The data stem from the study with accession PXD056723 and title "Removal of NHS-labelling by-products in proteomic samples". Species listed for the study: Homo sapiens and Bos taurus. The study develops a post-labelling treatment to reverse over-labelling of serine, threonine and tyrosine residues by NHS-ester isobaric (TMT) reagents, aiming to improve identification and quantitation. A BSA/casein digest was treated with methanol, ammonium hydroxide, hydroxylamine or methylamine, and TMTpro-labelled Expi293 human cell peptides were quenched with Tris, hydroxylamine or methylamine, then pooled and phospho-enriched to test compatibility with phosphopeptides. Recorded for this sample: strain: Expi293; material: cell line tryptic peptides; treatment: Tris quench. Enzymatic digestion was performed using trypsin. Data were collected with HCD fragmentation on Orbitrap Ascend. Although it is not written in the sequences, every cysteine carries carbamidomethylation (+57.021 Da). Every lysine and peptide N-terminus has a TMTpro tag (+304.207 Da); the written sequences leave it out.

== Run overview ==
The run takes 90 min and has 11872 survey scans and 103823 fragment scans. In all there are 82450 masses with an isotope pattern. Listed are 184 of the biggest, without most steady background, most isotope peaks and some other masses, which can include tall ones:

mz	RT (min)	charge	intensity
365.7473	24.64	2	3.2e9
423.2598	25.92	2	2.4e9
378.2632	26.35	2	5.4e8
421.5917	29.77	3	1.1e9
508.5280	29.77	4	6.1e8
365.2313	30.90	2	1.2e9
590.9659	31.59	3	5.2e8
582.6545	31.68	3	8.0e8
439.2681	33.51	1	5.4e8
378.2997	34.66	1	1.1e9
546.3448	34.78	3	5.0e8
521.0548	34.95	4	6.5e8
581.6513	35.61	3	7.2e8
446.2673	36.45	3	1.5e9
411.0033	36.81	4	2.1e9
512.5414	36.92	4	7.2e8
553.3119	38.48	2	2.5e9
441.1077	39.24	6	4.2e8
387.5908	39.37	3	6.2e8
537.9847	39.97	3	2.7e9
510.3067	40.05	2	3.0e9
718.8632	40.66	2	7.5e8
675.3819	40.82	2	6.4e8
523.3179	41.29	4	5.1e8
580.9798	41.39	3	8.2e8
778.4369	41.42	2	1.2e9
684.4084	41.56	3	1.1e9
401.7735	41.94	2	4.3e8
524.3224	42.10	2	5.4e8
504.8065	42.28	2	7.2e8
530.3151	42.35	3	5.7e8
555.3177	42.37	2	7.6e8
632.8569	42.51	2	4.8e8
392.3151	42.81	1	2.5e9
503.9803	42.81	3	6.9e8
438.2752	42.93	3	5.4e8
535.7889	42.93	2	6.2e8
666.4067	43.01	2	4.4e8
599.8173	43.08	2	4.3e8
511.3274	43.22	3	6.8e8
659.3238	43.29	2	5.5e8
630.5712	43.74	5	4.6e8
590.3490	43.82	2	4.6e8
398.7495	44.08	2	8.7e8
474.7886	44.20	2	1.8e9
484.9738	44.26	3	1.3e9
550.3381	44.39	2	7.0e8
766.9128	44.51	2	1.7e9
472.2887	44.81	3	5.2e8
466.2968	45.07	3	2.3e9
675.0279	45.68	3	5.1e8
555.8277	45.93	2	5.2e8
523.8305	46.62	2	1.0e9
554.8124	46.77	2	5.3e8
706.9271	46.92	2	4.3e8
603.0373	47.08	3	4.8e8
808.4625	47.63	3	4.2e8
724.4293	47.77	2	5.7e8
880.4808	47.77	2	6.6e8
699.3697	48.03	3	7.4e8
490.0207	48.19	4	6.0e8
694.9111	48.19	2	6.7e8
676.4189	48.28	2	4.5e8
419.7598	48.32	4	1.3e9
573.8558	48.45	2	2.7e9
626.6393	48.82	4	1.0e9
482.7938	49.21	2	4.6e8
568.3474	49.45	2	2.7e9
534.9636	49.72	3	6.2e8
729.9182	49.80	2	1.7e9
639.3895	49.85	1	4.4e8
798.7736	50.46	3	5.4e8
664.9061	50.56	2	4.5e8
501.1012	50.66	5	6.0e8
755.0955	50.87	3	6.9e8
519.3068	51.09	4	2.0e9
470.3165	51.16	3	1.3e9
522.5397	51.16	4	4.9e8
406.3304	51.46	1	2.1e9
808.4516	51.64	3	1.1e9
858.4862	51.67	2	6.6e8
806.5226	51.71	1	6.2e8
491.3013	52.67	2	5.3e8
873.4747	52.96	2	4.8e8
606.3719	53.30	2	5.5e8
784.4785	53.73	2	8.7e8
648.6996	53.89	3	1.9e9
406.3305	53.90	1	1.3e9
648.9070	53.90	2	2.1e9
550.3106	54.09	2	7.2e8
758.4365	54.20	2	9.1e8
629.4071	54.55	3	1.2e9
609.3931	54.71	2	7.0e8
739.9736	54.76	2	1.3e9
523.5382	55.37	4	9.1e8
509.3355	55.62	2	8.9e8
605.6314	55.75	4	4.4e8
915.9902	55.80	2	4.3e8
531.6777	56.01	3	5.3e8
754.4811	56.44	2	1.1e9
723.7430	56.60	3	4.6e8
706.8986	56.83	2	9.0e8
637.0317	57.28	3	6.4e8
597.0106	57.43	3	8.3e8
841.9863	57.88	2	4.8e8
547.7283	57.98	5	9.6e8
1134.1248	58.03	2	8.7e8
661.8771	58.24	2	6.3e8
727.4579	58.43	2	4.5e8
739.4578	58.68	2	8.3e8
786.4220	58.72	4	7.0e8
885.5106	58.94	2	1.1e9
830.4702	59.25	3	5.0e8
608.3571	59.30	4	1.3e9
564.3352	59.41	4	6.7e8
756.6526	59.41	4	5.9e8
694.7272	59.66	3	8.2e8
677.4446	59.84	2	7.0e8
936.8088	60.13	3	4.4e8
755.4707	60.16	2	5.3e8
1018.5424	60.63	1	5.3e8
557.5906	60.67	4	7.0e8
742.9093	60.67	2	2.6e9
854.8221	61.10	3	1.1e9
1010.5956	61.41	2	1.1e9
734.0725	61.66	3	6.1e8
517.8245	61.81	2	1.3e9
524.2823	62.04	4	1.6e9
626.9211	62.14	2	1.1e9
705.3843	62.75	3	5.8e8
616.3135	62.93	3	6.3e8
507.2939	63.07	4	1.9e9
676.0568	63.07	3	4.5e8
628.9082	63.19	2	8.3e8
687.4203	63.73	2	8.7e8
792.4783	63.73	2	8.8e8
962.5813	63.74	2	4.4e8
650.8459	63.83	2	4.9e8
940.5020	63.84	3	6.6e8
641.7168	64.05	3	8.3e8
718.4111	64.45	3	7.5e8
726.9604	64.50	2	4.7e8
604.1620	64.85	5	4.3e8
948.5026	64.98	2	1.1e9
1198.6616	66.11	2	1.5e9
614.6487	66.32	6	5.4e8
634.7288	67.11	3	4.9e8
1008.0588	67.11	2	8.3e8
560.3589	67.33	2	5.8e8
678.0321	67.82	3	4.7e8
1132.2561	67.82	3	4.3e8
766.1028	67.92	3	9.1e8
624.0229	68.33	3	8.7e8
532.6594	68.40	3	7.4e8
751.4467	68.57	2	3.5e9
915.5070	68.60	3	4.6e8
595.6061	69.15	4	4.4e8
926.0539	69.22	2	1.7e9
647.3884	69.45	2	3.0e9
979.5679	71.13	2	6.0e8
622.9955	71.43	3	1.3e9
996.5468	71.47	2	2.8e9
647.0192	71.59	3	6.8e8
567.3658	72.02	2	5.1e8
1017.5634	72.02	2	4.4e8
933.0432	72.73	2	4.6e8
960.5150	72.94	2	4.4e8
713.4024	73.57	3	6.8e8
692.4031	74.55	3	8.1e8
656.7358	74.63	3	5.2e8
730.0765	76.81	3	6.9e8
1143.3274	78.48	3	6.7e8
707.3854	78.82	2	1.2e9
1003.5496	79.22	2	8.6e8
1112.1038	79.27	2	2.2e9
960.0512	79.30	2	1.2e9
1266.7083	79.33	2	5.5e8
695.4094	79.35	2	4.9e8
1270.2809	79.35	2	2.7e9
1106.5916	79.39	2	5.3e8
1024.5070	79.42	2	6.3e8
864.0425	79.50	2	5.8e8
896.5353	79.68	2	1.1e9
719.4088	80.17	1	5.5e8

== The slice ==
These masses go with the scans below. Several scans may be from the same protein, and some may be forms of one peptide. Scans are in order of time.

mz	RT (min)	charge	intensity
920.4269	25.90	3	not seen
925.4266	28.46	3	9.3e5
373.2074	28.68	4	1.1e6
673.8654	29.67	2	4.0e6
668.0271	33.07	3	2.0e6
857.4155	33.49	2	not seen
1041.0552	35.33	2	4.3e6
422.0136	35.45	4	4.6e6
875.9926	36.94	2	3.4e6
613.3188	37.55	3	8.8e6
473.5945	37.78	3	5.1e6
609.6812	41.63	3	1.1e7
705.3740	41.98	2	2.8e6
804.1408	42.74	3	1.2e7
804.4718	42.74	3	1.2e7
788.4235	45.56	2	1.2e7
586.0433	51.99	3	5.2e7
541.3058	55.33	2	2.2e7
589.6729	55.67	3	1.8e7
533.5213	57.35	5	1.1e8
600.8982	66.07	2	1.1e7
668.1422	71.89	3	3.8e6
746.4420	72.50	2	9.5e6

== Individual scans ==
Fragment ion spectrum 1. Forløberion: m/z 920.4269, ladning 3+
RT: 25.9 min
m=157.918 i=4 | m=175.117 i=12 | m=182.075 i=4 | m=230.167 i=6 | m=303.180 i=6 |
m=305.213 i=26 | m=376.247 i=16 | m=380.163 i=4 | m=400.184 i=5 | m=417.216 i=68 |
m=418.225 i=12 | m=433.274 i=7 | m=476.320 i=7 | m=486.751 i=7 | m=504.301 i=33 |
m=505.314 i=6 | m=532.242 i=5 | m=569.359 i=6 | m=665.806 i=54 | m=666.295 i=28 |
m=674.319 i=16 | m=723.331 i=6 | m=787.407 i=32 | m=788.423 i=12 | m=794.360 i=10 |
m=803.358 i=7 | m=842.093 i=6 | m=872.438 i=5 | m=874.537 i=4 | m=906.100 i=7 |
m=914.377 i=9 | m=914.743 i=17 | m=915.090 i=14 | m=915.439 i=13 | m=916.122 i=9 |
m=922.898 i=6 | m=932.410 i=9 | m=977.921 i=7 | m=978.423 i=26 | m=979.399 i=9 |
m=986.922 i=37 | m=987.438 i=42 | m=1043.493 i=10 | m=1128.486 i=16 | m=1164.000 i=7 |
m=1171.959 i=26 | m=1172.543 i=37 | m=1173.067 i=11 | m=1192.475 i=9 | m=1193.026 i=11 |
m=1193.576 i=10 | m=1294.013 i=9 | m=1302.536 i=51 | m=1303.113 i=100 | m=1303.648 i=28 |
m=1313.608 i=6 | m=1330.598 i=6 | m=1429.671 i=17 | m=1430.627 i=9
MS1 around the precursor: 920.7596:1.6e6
Peptide call: AGAPADQGAEAADNQREEAADNQR 99%
Protein: Coiled-coil domain-containing protein 8 (CCDC8, Q9H0W5)
Matched peaks:
  175.117 y1
  303.180 y2
  417.216 y3
  532.242 y4
  674.319 y6
  803.358 y7
  932.410 y8
  1330.598 y11
  665.806 y11(2+)
  723.331 y12(2+)
  794.360 y14(2+)
  922.898 y17(2+)
  986.922 y18(2+)
  1128.486 y21(2+)
  1164.000 y22(2+)
  376.247 b1
  433.274 b2
  504.301 b3
  787.407 b6
  1429.671 b13
  1043.493 b18(2+)
  400.184 y3-NH3
  914.377 y8-H2O
  1313.608 y11-NH3
  977.921 y18-H2O(2+)
  978.423 y18-NH3(2+)
  476.320 a3
  914.743 precursor-NH3(3+)
  305.213 cleaved tag

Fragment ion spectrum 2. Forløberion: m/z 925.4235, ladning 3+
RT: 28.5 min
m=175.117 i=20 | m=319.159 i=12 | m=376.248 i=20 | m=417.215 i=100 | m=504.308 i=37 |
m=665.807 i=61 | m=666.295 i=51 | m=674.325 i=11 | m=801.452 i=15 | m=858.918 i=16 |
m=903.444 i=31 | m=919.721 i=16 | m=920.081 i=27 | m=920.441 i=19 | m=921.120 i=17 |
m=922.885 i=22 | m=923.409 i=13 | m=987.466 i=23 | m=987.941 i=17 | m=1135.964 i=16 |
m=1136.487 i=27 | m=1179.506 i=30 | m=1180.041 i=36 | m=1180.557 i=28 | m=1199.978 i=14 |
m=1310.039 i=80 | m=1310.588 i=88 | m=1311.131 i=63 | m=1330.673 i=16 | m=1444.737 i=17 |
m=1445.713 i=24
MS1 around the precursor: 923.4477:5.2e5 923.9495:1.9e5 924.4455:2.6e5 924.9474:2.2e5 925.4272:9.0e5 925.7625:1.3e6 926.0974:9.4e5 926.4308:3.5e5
Peptide call: AGAPAEEGAEAADNQREEAADNQR 90%
Protein: Coiled-coil domain-containing protein 8 (CCDC8, Q9H0W5)
Matched peaks:
  175.117 y1
  417.215 y3
  674.325 y6
  665.807 y11(2+)
  376.248 b1
  504.308 b3
  801.452 b6

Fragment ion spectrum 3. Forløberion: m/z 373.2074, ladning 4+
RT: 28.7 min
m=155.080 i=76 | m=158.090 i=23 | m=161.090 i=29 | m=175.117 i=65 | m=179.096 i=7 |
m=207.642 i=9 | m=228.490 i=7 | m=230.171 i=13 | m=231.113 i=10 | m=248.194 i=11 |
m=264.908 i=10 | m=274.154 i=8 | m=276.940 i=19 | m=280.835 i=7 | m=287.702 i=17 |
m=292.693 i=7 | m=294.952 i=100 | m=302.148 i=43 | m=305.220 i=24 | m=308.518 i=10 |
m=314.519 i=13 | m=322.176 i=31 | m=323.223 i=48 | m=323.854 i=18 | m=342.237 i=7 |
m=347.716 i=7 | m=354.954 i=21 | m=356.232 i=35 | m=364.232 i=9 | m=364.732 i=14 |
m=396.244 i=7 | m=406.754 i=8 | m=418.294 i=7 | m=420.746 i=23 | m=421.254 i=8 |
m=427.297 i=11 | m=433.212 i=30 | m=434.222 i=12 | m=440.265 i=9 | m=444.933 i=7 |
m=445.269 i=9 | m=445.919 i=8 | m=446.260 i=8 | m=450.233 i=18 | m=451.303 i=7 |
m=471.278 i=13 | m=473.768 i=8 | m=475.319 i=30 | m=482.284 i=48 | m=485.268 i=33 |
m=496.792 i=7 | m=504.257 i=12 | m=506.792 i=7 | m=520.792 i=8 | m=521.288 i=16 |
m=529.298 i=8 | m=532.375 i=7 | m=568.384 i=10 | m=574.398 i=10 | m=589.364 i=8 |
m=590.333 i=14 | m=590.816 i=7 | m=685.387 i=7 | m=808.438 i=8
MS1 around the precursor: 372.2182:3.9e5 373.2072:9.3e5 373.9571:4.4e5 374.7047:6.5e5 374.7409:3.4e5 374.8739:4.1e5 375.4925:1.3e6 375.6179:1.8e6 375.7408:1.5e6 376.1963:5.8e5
Peptide call: IRHEEAQFR 99%
Protein: Unhealthy ribosome biogenesis protein 2 homolog (URB2, Q14146)
Matched peaks:
  175.117 y1
  521.288 y4
  418.294 b1
  574.398 b2
  287.702 b2(2+)
  356.232 b3(2+)
  420.746 b4(2+)
  280.835 b4(3+)
  485.268 b5(2+)
  323.854 b5(3+)
  520.792 b6(2+)
  158.090 y1-NH3
  433.212 y3-NH3
  504.257 y4-NH3
  347.716 b3-NH3(2+)

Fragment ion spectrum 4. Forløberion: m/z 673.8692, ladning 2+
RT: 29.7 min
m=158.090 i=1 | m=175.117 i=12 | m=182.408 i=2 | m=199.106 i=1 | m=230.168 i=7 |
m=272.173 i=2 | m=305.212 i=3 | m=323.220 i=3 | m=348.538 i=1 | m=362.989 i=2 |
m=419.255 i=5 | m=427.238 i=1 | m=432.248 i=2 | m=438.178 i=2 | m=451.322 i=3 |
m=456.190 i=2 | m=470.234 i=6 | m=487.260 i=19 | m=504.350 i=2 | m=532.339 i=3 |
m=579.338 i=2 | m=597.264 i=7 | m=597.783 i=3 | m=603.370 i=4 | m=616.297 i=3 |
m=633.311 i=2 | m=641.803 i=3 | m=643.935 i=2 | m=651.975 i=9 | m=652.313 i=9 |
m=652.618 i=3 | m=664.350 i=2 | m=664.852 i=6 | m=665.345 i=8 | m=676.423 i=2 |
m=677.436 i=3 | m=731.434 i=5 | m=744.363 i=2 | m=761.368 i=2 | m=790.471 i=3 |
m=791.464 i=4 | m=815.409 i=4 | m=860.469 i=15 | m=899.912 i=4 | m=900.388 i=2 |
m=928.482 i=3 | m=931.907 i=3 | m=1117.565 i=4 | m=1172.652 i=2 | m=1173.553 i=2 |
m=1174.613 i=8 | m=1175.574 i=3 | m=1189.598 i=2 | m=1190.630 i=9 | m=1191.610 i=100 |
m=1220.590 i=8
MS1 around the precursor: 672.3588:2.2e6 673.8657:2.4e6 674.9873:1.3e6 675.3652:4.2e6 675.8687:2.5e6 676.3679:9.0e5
Peptide call: NLAQEPSQR 99%
Protein: Lethal(2) giant larvae protein homolog 1 (LLGL1, Q15334)
Matched peaks:
  175.117 y1
  487.260 y4
  616.297 y5
  744.363 y6
  815.409 y7
  928.482 y8
  419.255 b1
  532.339 b2
  603.370 b3
  731.434 b4
  860.469 b5
  158.090 y1-NH3
  470.234 y4-NH3
  504.350 a2
  665.345 precursor-NH3(2+)
  305.212 cleaved tag

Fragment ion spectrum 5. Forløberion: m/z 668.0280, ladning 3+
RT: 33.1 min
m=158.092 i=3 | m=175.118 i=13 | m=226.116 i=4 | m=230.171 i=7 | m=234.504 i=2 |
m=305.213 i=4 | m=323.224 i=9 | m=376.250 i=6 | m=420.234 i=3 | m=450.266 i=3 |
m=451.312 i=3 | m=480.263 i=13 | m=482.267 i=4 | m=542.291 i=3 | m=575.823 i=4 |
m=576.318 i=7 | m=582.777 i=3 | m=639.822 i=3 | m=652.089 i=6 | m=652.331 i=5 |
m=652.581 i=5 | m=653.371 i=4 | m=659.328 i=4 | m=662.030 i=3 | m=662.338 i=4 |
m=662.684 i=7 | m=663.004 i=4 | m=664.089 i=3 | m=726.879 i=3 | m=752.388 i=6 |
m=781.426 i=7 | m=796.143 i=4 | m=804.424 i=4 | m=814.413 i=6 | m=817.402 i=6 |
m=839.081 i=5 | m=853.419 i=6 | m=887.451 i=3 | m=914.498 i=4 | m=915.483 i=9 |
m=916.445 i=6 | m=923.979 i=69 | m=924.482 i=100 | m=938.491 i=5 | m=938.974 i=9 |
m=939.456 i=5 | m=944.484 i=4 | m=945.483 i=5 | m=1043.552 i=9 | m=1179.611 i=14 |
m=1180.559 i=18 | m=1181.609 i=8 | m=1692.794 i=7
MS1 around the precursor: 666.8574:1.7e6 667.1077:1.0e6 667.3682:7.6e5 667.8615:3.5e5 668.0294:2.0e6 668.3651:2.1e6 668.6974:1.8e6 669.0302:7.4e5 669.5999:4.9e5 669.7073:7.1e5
Peptide call: APSRQDVYGPQPQVR 90%
Protein: Catenin delta-1 (CTNND1, O60716)
Matched peaks:
  175.118 y1
  781.426 y7
  944.484 y8
  1043.552 y9
  376.250 b1
  480.263 b6(2+)
  752.388 b11(2+)
  914.498 b14(2+)
  158.092 y1-NH3
  482.267 y4-NH3
  662.030 precursor-H2O(3+)
  662.338 precursor-NH3(3+)
  305.213 cleaved tag
  945.483 y8 iso1

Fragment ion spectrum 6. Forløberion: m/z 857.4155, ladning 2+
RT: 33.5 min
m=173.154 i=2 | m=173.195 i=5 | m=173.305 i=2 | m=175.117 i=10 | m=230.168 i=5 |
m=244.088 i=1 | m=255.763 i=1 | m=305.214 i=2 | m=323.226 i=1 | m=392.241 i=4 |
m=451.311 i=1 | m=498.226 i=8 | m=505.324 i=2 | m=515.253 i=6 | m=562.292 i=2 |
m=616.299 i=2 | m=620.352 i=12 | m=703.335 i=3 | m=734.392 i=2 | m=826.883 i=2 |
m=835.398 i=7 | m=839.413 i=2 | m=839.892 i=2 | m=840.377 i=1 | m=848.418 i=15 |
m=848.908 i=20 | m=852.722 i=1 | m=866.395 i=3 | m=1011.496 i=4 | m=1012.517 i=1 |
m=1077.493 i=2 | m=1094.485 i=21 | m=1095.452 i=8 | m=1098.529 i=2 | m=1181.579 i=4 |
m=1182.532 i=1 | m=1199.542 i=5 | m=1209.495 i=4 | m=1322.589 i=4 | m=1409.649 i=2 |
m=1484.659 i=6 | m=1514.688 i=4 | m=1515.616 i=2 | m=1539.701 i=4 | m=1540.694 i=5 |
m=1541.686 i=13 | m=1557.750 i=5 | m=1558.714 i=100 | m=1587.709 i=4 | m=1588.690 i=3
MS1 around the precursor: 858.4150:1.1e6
Peptide call: SLDNNYSTPNER 99%
Protein: Catenin delta-1 (CTNND1, O60716)
Matched peaks:
  175.117 y1
  515.253 y4
  616.299 y5
  703.335 y6
  866.395 y7
  1094.485 y9
  1209.495 y10
  1322.589 y11
  392.241 b1
  505.324 b2
  620.352 b3
  734.392 b4
  1011.496 b6
  1098.529 b7
  1539.701 b11
  498.226 y4-NH3
  1181.579 b8-H2O
  1182.532 b8-NH3
  848.418 precursor-H2O(2+)
  848.908 precursor-NH3(2+)
  305.214 cleaved tag
  1540.694 b11 iso1

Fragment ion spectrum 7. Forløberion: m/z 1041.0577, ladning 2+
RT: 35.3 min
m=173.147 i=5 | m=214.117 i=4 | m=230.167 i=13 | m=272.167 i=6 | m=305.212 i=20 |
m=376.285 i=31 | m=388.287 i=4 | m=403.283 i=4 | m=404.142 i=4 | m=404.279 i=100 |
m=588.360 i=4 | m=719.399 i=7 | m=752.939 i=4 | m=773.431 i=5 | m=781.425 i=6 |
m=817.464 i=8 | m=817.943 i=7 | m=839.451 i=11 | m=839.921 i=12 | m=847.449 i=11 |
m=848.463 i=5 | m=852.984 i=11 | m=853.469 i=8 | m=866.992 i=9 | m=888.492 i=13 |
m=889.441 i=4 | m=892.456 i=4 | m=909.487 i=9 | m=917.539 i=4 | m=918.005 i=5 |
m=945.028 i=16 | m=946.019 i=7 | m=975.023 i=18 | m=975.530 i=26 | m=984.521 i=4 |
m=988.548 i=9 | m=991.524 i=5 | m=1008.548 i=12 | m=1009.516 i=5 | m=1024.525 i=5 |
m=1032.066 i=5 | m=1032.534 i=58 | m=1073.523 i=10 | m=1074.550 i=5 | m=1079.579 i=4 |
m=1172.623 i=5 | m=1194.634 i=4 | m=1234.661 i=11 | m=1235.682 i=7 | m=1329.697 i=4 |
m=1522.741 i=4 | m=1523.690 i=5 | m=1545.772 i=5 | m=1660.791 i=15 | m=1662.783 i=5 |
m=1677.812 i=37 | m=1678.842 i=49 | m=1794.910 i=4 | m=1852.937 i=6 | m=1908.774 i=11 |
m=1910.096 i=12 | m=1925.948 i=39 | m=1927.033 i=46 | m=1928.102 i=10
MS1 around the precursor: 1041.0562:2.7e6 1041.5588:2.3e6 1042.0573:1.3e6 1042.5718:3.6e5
Peptide call: VPSGQNADVQKTDN 90%
Protein: N-alpha-acetyltransferase 50 (NAA50, Q9GZZ1)
Matched peaks:
  781.425 y4
  909.487 y5
  1008.548 y6
  1194.634 y8
  1677.812 y13
  404.279 b1
  588.360 b3
  773.431 b5
  1073.523 b8
  1172.623 b9
  866.992 b11(2+)
  975.023 b13(2+)
  892.456 y5-NH3
  991.524 y6-NH3
  1660.791 y13-NH3
  376.285 a1
  1032.066 precursor-H2O(2+)
  1032.534 precursor-NH3(2+)
  305.212 cleaved tag
  975.530 b13(2+) iso1

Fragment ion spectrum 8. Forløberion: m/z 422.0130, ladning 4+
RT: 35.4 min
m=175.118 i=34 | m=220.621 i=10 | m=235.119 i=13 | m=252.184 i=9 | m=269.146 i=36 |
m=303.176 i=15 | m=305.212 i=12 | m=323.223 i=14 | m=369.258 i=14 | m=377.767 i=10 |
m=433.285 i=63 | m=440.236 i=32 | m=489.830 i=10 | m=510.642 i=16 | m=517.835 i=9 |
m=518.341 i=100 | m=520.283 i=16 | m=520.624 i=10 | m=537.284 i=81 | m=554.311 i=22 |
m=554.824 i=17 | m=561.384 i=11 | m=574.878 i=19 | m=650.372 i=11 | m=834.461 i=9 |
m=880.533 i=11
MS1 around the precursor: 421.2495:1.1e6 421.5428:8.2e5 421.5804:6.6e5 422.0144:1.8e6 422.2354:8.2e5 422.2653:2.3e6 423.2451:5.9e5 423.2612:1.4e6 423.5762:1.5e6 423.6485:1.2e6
Peptide call: KQLGLPHQR 99%
Protein: Probable ATP-dependent RNA helicase DDX27 (DDX27, Q96GQ7)
Matched peaks:
  175.118 y1
  303.176 y2
  440.236 y3
  220.621 y3(2+)
  537.284 y4
  269.146 y4(2+)
  650.372 y5
  369.258 b1(2+)
  433.285 b2(2+)
  489.830 b3(2+)
  518.341 b4(2+)
  574.878 b5(2+)
  235.119 internal PH
  305.212 cleaved tag

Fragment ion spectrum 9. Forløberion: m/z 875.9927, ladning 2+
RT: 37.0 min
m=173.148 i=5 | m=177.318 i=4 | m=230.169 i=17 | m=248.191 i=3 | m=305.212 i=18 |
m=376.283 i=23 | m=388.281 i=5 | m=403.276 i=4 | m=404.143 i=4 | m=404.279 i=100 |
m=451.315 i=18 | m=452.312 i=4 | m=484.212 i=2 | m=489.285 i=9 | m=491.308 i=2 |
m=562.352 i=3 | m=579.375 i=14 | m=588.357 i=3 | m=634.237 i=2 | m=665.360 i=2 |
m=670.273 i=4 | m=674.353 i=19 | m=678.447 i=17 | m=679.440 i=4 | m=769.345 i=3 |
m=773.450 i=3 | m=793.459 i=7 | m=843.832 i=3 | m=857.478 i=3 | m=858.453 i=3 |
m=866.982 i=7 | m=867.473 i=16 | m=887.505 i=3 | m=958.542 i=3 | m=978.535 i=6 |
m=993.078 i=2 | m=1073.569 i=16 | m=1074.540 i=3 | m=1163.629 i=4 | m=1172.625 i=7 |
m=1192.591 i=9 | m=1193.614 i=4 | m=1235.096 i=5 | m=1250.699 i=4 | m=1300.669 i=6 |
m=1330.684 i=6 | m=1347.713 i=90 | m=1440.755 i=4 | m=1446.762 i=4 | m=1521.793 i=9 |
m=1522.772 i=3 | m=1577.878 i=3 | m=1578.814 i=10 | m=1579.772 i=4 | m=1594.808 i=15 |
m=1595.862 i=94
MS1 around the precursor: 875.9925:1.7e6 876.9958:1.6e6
Compared with scan 7, the neutral mass is about 330.13 Da lighter. Recurring here: scan 7's b1, b3 and b9.
Peptide call: VPSGQNADVQK 99%
Protein: N-alpha-acetyltransferase 50 (NAA50, Q9GZZ1)
Matched peaks:
  451.315 y1
  579.375 y2
  678.447 y3
  793.459 y4
  978.535 y6
  1163.629 y8
  1347.713 y10
  674.353 y10(2+)
  404.279 b1
  588.357 b3
  773.450 b5
  887.505 b6
  958.542 b7
  1073.569 b8
  1172.625 b9
  1300.669 b10
  562.352 y2-NH3
  1330.684 y10-NH3
  665.360 y10-H2O(2+)
  376.283 a1
  866.982 precursor-H2O(2+)
  867.473 precursor-NH3(2+)
  484.212 internal PSGQN
  305.212 cleaved tag

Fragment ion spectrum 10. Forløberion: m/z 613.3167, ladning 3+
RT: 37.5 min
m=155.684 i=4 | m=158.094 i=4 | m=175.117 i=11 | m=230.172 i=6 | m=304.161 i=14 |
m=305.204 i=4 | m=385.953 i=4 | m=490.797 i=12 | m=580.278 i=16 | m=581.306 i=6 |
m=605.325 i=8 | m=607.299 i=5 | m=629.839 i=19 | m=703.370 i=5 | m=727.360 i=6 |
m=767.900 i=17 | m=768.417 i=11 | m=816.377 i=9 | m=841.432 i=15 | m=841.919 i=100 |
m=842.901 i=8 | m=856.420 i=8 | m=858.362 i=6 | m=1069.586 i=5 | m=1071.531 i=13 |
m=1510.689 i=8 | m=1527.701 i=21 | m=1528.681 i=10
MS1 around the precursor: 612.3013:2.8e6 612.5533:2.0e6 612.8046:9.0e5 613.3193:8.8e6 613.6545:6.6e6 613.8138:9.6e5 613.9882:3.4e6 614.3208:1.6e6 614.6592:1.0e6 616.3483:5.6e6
Peptide call: QKDYDFEER 99%
Protein: Zinc finger matrin-type protein 2 (ZMAT2, Q96NC0)
Matched peaks:
  175.117 y1
  304.161 y2
  580.278 y4
  858.362 y6
  490.797 b3(2+)
  629.839 b5(2+)
  703.370 b6(2+)
  767.900 b7(2+)
  158.094 y1-NH3

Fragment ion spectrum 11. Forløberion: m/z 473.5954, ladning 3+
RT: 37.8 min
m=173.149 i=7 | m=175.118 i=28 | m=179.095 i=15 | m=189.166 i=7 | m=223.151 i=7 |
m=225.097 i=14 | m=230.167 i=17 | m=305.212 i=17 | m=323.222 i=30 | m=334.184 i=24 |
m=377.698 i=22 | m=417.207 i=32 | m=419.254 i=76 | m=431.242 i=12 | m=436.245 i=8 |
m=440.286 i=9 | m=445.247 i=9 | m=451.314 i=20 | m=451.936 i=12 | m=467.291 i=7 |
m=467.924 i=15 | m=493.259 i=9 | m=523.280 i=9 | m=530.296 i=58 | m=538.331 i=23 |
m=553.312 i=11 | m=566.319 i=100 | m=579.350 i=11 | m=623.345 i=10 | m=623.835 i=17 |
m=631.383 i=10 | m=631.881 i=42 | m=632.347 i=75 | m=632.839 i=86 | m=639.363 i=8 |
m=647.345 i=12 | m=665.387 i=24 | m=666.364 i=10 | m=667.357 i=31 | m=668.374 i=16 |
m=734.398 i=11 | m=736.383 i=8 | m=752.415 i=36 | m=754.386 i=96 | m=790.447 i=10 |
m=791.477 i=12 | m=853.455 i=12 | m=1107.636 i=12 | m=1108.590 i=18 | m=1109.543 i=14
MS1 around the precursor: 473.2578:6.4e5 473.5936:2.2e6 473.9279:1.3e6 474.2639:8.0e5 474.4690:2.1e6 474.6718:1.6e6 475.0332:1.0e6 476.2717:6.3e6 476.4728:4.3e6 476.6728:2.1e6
Peptide call: NFVSHLNQR 99%
Protein: E3 ubiquitin-protein ligase RNF138 (RNF138, Q8WVD3)
Matched peaks:
  175.118 y1
  530.296 y4
  667.357 y5
  334.184 y5(2+)
  754.386 y6
  377.698 y6(2+)
  853.455 y7
  419.254 b1
  566.319 b2
  665.387 b3
  752.415 b4
  445.247 b5(2+)
  736.383 y6-H2O
  734.398 b4-H2O
  436.245 b5-H2O(2+)
  538.331 a2
  467.924 precursor-NH3(3+)
  225.097 internal SH
  305.212 cleaved tag

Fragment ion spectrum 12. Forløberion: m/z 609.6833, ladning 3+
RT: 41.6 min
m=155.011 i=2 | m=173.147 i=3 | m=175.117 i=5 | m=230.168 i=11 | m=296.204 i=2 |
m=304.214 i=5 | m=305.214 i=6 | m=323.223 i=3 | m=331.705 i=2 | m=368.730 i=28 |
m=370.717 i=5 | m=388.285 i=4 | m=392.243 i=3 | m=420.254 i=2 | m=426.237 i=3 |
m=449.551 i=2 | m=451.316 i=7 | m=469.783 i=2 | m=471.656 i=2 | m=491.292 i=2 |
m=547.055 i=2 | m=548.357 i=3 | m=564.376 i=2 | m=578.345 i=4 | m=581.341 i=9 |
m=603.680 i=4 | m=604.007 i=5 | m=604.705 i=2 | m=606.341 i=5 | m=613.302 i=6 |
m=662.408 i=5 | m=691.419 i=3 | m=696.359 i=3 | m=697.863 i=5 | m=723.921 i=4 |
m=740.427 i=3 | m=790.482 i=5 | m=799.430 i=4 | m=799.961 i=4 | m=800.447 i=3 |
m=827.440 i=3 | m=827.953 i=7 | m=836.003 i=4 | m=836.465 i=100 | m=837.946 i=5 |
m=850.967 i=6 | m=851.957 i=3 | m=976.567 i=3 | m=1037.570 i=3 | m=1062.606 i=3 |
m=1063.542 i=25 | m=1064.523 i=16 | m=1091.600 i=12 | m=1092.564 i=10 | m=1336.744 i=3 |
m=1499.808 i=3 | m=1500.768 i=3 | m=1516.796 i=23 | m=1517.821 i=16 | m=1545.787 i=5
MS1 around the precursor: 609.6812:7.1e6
Peptide call: SVSLVGEDERK 99%
Protein: Probable ATP-dependent RNA helicase DDX27 (DDX27, Q96GQ7)
Matched peaks:
  451.316 y1
  304.214 y2(2+)
  368.730 y3(2+)
  1037.570 y6
  1336.744 y9
  392.243 b1
  578.345 b3
  691.419 b4
  976.567 b7
  1091.600 b8
  603.680 precursor-H2O(3+)
  604.007 precursor-NH3(3+)
  305.214 cleaved tag

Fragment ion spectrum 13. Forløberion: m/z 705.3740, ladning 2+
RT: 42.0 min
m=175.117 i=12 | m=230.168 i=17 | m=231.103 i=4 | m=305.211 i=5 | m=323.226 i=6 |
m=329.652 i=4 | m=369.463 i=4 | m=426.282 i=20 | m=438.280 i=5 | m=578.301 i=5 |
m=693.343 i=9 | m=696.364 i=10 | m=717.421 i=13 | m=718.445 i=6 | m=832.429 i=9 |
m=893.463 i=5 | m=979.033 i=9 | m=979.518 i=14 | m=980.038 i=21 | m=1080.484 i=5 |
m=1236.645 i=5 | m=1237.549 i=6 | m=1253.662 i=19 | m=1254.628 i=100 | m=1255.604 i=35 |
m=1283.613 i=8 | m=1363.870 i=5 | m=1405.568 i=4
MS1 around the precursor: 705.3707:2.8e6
Peptide call: SADDSLSGVVR 75%
Protein: Lethal(2) giant larvae protein homolog 1 (LLGL1, Q15334), if the peptide is right
Matched peaks:
  175.117 y1
  717.421 y7
  578.301 b3
  693.343 b4
  893.463 b6
  696.364 precursor-H2O(2+)
  305.211 cleaved tag

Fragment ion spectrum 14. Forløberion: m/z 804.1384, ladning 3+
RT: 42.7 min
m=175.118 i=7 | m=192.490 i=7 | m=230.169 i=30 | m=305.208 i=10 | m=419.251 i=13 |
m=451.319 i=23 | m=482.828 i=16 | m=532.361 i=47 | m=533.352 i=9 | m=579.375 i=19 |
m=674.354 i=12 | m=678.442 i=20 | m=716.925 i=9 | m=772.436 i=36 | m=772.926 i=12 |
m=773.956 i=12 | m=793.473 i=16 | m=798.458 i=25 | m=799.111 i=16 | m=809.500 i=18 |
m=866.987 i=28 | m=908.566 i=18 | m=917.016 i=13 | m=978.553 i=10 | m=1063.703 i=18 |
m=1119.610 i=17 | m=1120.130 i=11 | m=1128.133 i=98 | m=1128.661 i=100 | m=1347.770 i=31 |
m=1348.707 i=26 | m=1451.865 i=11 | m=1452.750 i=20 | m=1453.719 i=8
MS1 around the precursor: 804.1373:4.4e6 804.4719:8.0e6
Compared with scan 9, the neutral mass is about 659.42 Da heavier. Recurring here: that scan's y1, y2, y3, y4, y6 and y10(2+). Shifted by that mass: scan 9's b1 to 1063.703 (b4 here).
Peptide call: NLKVPSGQNADVQK 99%
Protein: N-alpha-acetyltransferase 50 (NAA50, Q9GZZ1)
Matched peaks:
  451.319 y1
  579.375 y2
  678.442 y3
  793.473 y4
  978.553 y6
  674.354 y10(2+)
  419.251 b1
  482.828 b3(2+)
  1063.703 b4
  532.361 b4(2+)
  716.925 b8(2+)
  773.956 b9(2+)
  866.987 b11(2+)
  798.458 precursor-NH3(3+)

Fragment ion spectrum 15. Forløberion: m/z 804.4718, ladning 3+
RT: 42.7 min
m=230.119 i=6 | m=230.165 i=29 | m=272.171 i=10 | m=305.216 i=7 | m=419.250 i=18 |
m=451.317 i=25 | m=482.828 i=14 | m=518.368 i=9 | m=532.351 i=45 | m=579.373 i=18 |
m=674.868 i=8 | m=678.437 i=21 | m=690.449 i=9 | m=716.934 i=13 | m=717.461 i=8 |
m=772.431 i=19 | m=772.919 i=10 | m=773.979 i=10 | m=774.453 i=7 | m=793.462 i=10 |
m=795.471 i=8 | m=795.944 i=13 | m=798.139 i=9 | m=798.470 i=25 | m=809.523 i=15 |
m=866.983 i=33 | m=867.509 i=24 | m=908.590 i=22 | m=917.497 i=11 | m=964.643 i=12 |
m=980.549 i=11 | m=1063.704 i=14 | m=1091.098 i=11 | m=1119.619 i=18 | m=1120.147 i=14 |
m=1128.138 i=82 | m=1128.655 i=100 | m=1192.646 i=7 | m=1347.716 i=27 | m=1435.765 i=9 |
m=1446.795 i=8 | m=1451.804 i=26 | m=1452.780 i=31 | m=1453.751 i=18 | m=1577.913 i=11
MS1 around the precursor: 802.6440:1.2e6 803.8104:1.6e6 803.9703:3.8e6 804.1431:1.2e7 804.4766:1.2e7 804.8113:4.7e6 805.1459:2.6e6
Peptide call: NLKVPSGQNADVQK selected as M+1 99%
Protein: N-alpha-acetyltransferase 50 (NAA50, Q9GZZ1)
Matched peaks:
  451.317 y1
  579.373 y2
  678.437 y3
  793.462 y4
  1347.716 y10
  1446.795 y11
  419.250 b1
  532.351 b2
  964.643 b3
  482.828 b3(2+)
  1063.704 b4
  716.934 b8(2+)
  773.979 b9(2+)
  866.983 b11(2+)
  980.549 b13(2+)
  798.139 precursor-H2O(3+)
  798.470 precursor-NH3(3+)

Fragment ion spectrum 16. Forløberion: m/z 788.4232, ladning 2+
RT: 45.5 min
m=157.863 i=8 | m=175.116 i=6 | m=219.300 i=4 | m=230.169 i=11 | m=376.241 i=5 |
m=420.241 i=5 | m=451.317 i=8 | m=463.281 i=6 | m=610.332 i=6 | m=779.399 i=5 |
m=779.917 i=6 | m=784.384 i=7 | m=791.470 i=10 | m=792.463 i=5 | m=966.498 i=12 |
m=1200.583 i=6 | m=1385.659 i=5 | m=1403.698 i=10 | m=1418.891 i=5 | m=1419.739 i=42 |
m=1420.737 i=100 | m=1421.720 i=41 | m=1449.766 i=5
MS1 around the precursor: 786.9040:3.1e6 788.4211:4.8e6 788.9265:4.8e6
Peptide call: none found

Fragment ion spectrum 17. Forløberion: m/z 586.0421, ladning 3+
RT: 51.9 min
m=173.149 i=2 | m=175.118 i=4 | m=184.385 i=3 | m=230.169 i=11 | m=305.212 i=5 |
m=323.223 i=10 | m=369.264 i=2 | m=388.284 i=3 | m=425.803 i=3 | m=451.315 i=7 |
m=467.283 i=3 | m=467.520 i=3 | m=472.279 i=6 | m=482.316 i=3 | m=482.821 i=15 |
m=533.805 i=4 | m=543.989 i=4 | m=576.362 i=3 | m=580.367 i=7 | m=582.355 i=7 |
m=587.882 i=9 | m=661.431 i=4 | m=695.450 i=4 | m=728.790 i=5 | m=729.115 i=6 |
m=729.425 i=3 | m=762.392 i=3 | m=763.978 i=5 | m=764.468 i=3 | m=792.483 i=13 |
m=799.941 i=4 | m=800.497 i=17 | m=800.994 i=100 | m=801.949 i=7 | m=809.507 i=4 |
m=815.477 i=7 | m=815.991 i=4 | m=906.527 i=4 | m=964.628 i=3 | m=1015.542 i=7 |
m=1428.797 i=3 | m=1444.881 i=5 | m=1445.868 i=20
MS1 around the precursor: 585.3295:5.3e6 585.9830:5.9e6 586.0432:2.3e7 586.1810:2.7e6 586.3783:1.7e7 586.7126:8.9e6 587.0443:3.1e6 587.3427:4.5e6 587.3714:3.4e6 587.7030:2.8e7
Peptide call: KINNLNK 75% / KLNNLNK 10%
Leucine and isoleucine cannot be told apart here.
Protein: KIF-binding protein (KIFBP, Q96EK5) (or a close relative)
Matched peaks, assuming the first:
  451.315 y1
  792.483 y4
  906.527 y5
  369.264 b1(2+)
  425.803 b2(2+)
  964.628 b3
  482.821 b3(2+)
  580.367 precursor-NH3(3+)
  305.212 cleaved tag

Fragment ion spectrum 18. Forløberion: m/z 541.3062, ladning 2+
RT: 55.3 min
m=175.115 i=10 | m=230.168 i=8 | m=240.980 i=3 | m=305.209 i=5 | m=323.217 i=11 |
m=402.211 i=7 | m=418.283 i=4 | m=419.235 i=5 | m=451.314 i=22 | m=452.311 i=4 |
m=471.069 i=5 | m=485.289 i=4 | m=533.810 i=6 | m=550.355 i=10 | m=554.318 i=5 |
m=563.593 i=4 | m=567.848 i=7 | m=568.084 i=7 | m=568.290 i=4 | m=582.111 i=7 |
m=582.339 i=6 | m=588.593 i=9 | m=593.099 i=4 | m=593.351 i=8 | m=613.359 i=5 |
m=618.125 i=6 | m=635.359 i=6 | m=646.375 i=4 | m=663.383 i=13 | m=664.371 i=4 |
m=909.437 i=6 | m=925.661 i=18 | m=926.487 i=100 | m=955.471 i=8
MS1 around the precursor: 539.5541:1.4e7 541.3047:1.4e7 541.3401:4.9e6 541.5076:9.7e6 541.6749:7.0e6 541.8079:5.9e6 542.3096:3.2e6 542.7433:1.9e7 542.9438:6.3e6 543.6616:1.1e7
Peptide call: MGAVFPR 85%
Protein: Serine/threonine-protein kinase MRCK gamma (CDC42BPG, Q6DT37)
Matched peaks:
  419.235 y3
  646.375 y6
  663.383 b4
  402.211 y3-NH3

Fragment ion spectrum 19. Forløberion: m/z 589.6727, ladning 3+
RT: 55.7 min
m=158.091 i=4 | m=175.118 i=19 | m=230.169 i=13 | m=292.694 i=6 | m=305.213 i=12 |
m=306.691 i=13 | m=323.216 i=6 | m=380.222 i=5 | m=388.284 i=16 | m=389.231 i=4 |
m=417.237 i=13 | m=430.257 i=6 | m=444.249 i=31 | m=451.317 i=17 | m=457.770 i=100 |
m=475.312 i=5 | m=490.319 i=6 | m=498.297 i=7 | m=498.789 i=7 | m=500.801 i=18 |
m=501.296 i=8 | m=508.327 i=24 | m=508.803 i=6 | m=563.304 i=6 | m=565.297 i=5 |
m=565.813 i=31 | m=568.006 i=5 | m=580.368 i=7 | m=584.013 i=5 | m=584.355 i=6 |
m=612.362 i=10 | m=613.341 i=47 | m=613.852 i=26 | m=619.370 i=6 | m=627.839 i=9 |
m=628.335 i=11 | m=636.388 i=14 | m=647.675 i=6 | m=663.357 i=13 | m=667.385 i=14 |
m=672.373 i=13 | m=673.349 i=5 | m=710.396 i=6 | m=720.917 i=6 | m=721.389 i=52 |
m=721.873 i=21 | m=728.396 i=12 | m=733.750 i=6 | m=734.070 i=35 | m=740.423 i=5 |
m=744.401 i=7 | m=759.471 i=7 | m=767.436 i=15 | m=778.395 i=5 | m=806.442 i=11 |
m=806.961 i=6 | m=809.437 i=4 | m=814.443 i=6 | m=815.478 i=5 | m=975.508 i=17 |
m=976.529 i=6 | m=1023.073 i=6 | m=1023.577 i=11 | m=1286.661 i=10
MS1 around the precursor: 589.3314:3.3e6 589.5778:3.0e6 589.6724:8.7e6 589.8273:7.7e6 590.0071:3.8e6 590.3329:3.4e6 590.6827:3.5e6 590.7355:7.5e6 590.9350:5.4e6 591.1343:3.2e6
Peptide call: IGHFQLMQGK 99%
Protein: Isovaleryl-CoA dehydrogenase, mitochondrial (IVD, P26440)
Matched peaks:
  451.317 y1
  508.327 y2
  636.388 y3
  767.436 y4
  475.312 b2
  612.362 b3
  306.691 b3(2+)
  380.222 b4(2+)
  444.249 b5(2+)
  500.801 b6(2+)
  619.370 y3-NH3
  584.013 precursor-NH3(3+)
  305.213 cleaved tag

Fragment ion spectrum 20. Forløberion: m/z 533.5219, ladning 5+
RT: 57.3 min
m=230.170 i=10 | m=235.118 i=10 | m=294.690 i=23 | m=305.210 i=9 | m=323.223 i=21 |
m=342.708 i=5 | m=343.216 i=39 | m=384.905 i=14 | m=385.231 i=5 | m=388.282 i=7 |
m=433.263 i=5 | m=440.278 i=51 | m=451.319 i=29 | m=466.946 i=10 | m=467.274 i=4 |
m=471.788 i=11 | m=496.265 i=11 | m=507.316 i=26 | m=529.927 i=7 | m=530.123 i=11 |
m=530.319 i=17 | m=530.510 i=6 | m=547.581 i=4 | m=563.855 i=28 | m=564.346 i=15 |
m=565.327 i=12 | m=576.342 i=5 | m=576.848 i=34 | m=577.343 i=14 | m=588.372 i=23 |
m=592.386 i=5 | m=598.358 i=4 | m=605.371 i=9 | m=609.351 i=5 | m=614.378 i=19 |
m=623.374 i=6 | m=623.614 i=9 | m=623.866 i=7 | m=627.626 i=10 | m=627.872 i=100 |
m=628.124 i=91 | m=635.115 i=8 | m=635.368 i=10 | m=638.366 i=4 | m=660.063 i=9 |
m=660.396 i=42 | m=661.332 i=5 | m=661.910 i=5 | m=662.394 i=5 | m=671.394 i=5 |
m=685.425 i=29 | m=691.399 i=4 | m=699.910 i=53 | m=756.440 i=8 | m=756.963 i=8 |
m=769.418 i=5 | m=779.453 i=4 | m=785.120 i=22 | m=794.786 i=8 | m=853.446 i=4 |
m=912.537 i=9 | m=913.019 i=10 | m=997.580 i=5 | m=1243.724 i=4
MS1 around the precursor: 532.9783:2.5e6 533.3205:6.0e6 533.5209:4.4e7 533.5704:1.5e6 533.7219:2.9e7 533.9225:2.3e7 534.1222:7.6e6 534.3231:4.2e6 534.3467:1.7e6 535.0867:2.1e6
Peptide call: unassigned

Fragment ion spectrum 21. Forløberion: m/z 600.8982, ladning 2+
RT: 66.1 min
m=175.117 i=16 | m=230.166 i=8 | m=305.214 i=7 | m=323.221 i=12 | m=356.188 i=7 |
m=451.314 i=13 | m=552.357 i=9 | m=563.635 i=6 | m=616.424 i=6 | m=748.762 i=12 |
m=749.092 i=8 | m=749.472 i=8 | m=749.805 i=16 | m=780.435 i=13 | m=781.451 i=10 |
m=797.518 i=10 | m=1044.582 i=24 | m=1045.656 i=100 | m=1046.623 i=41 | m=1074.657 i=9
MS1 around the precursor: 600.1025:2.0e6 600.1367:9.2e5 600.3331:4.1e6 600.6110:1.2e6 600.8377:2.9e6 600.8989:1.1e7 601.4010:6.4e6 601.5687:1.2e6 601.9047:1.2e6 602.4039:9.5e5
Peptide call: VLVLVPTR 55%
Protein: Probable ATP-dependent RNA helicase DDX27 (DDX27, Q96GQ7), if the peptide is right
Matched peaks:
  175.117 y1
  797.518 y7
  616.424 b3
  356.188 y3-NH3
  305.214 cleaved tag

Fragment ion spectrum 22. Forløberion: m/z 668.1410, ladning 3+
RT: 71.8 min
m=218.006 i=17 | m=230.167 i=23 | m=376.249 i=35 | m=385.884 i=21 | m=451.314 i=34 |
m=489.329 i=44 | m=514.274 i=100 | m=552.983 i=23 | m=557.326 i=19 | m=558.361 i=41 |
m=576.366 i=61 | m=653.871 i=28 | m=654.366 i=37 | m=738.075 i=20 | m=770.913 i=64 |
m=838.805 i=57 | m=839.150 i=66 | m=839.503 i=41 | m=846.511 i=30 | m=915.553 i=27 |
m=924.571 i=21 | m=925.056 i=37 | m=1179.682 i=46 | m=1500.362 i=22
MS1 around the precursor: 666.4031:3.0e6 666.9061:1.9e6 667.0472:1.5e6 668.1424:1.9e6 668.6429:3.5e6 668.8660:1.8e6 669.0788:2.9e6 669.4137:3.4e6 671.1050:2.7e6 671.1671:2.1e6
Peptide call: unknown

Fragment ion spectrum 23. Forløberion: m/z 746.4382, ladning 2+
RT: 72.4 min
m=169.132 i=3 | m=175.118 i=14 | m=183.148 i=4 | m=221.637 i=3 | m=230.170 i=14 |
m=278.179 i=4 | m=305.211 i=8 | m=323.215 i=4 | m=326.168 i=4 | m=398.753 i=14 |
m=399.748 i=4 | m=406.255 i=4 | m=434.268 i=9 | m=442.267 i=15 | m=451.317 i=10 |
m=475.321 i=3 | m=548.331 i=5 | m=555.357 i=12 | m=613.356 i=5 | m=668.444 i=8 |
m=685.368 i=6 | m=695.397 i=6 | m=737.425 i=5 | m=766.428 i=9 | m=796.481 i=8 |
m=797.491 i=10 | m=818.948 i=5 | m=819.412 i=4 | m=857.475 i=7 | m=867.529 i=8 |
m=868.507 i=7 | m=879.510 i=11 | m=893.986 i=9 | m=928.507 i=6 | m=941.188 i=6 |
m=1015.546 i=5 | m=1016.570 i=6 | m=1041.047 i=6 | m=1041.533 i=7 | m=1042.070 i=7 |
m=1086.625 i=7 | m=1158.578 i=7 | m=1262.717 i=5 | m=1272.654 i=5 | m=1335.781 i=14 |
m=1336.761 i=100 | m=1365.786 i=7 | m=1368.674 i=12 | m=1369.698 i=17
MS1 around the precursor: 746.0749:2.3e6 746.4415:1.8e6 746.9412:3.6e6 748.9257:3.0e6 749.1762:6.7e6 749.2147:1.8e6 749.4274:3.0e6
Peptide call: TAAFALPVLER 99%
Protein: Probable ATP-dependent RNA helicase DDX27 (DDX27, Q96GQ7)
Matched peaks:
  175.118 y1
  613.356 y5
  797.491 y7
  1086.625 y10
  406.255 b1
  548.331 b3
  695.397 b4
  766.428 b5
  879.510 b6
  737.425 precursor-H2O(2+)
  305.211 cleaved tag

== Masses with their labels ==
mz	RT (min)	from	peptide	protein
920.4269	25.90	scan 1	AGAPADQGAEAADNQREEAADNQR	CCDC8
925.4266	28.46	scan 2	AGAPAEEGAEAADNQREEAADNQR	CCDC8
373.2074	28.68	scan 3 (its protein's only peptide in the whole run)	IRHEEAQFR	URB2 (rests on one peptide)
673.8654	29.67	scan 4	NLAQEPSQR	LLGL1
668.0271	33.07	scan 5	APSRQDVYGPQPQVR	CTNND1
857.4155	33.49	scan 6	SLDNNYSTPNER	CTNND1
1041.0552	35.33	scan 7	VPSGQNADVQKTDN	NAA50
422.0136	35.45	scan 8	KQLGLPHQR	DDX27
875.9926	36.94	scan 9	VPSGQNADVQK	NAA50
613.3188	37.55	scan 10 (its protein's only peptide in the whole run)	QKDYDFEER	ZMAT2 (rests on one peptide)
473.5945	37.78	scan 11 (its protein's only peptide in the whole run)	NFVSHLNQR	RNF138 (rests on one peptide)
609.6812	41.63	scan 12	SVSLVGEDERK	DDX27
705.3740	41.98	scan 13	SADDSLSGVVR (uncertain)	LLGL1, if the peptide is right
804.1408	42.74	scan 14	NLKVPSGQNADVQK	NAA50
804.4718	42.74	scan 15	NLKVPSGQNADVQK selected as M+1	NAA50
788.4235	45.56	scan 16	unknown	-
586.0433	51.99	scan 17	KINNLNK (I or L uncertain)	KIFBP (or a close relative)
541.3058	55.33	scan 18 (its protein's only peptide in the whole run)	MGAVFPR	CDC42BPG (rests on one peptide)
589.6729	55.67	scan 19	IGHFQLMQGK	IVD
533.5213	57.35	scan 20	unknown	-
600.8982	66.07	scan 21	VLVLVPTR (uncertain)	DDX27, if the peptide is right
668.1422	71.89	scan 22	unknown	-
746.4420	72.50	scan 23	TAAFALPVLER	DDX27

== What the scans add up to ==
- Scans 1 and 2: 2 peptides of Coiled-coil domain-containing protein 8 (CCDC8, Q9H0W5). These scans cover residues 321-368 of its 538 residues.
- Scans 5 and 6: 2 peptides of Catenin delta-1 (CTNND1, O60716). These scans cover residues 250-264 and 899-910 of its 968 residues.
- Scans 7, 9, 14 and 15: 3 peptides of N-alpha-acetyltransferase 50 (NAA50, Q9GZZ1). These scans cover residues 153-169 of its 169 residues.
- Scans 8, 12 and 23: 3 peptides of Probable ATP-dependent RNA helicase DDX27 (DDX27, Q96GQ7). These scans cover residues 238-248, 532-542 and 742-750 of its 765 residues. Scan 21 may belong here too.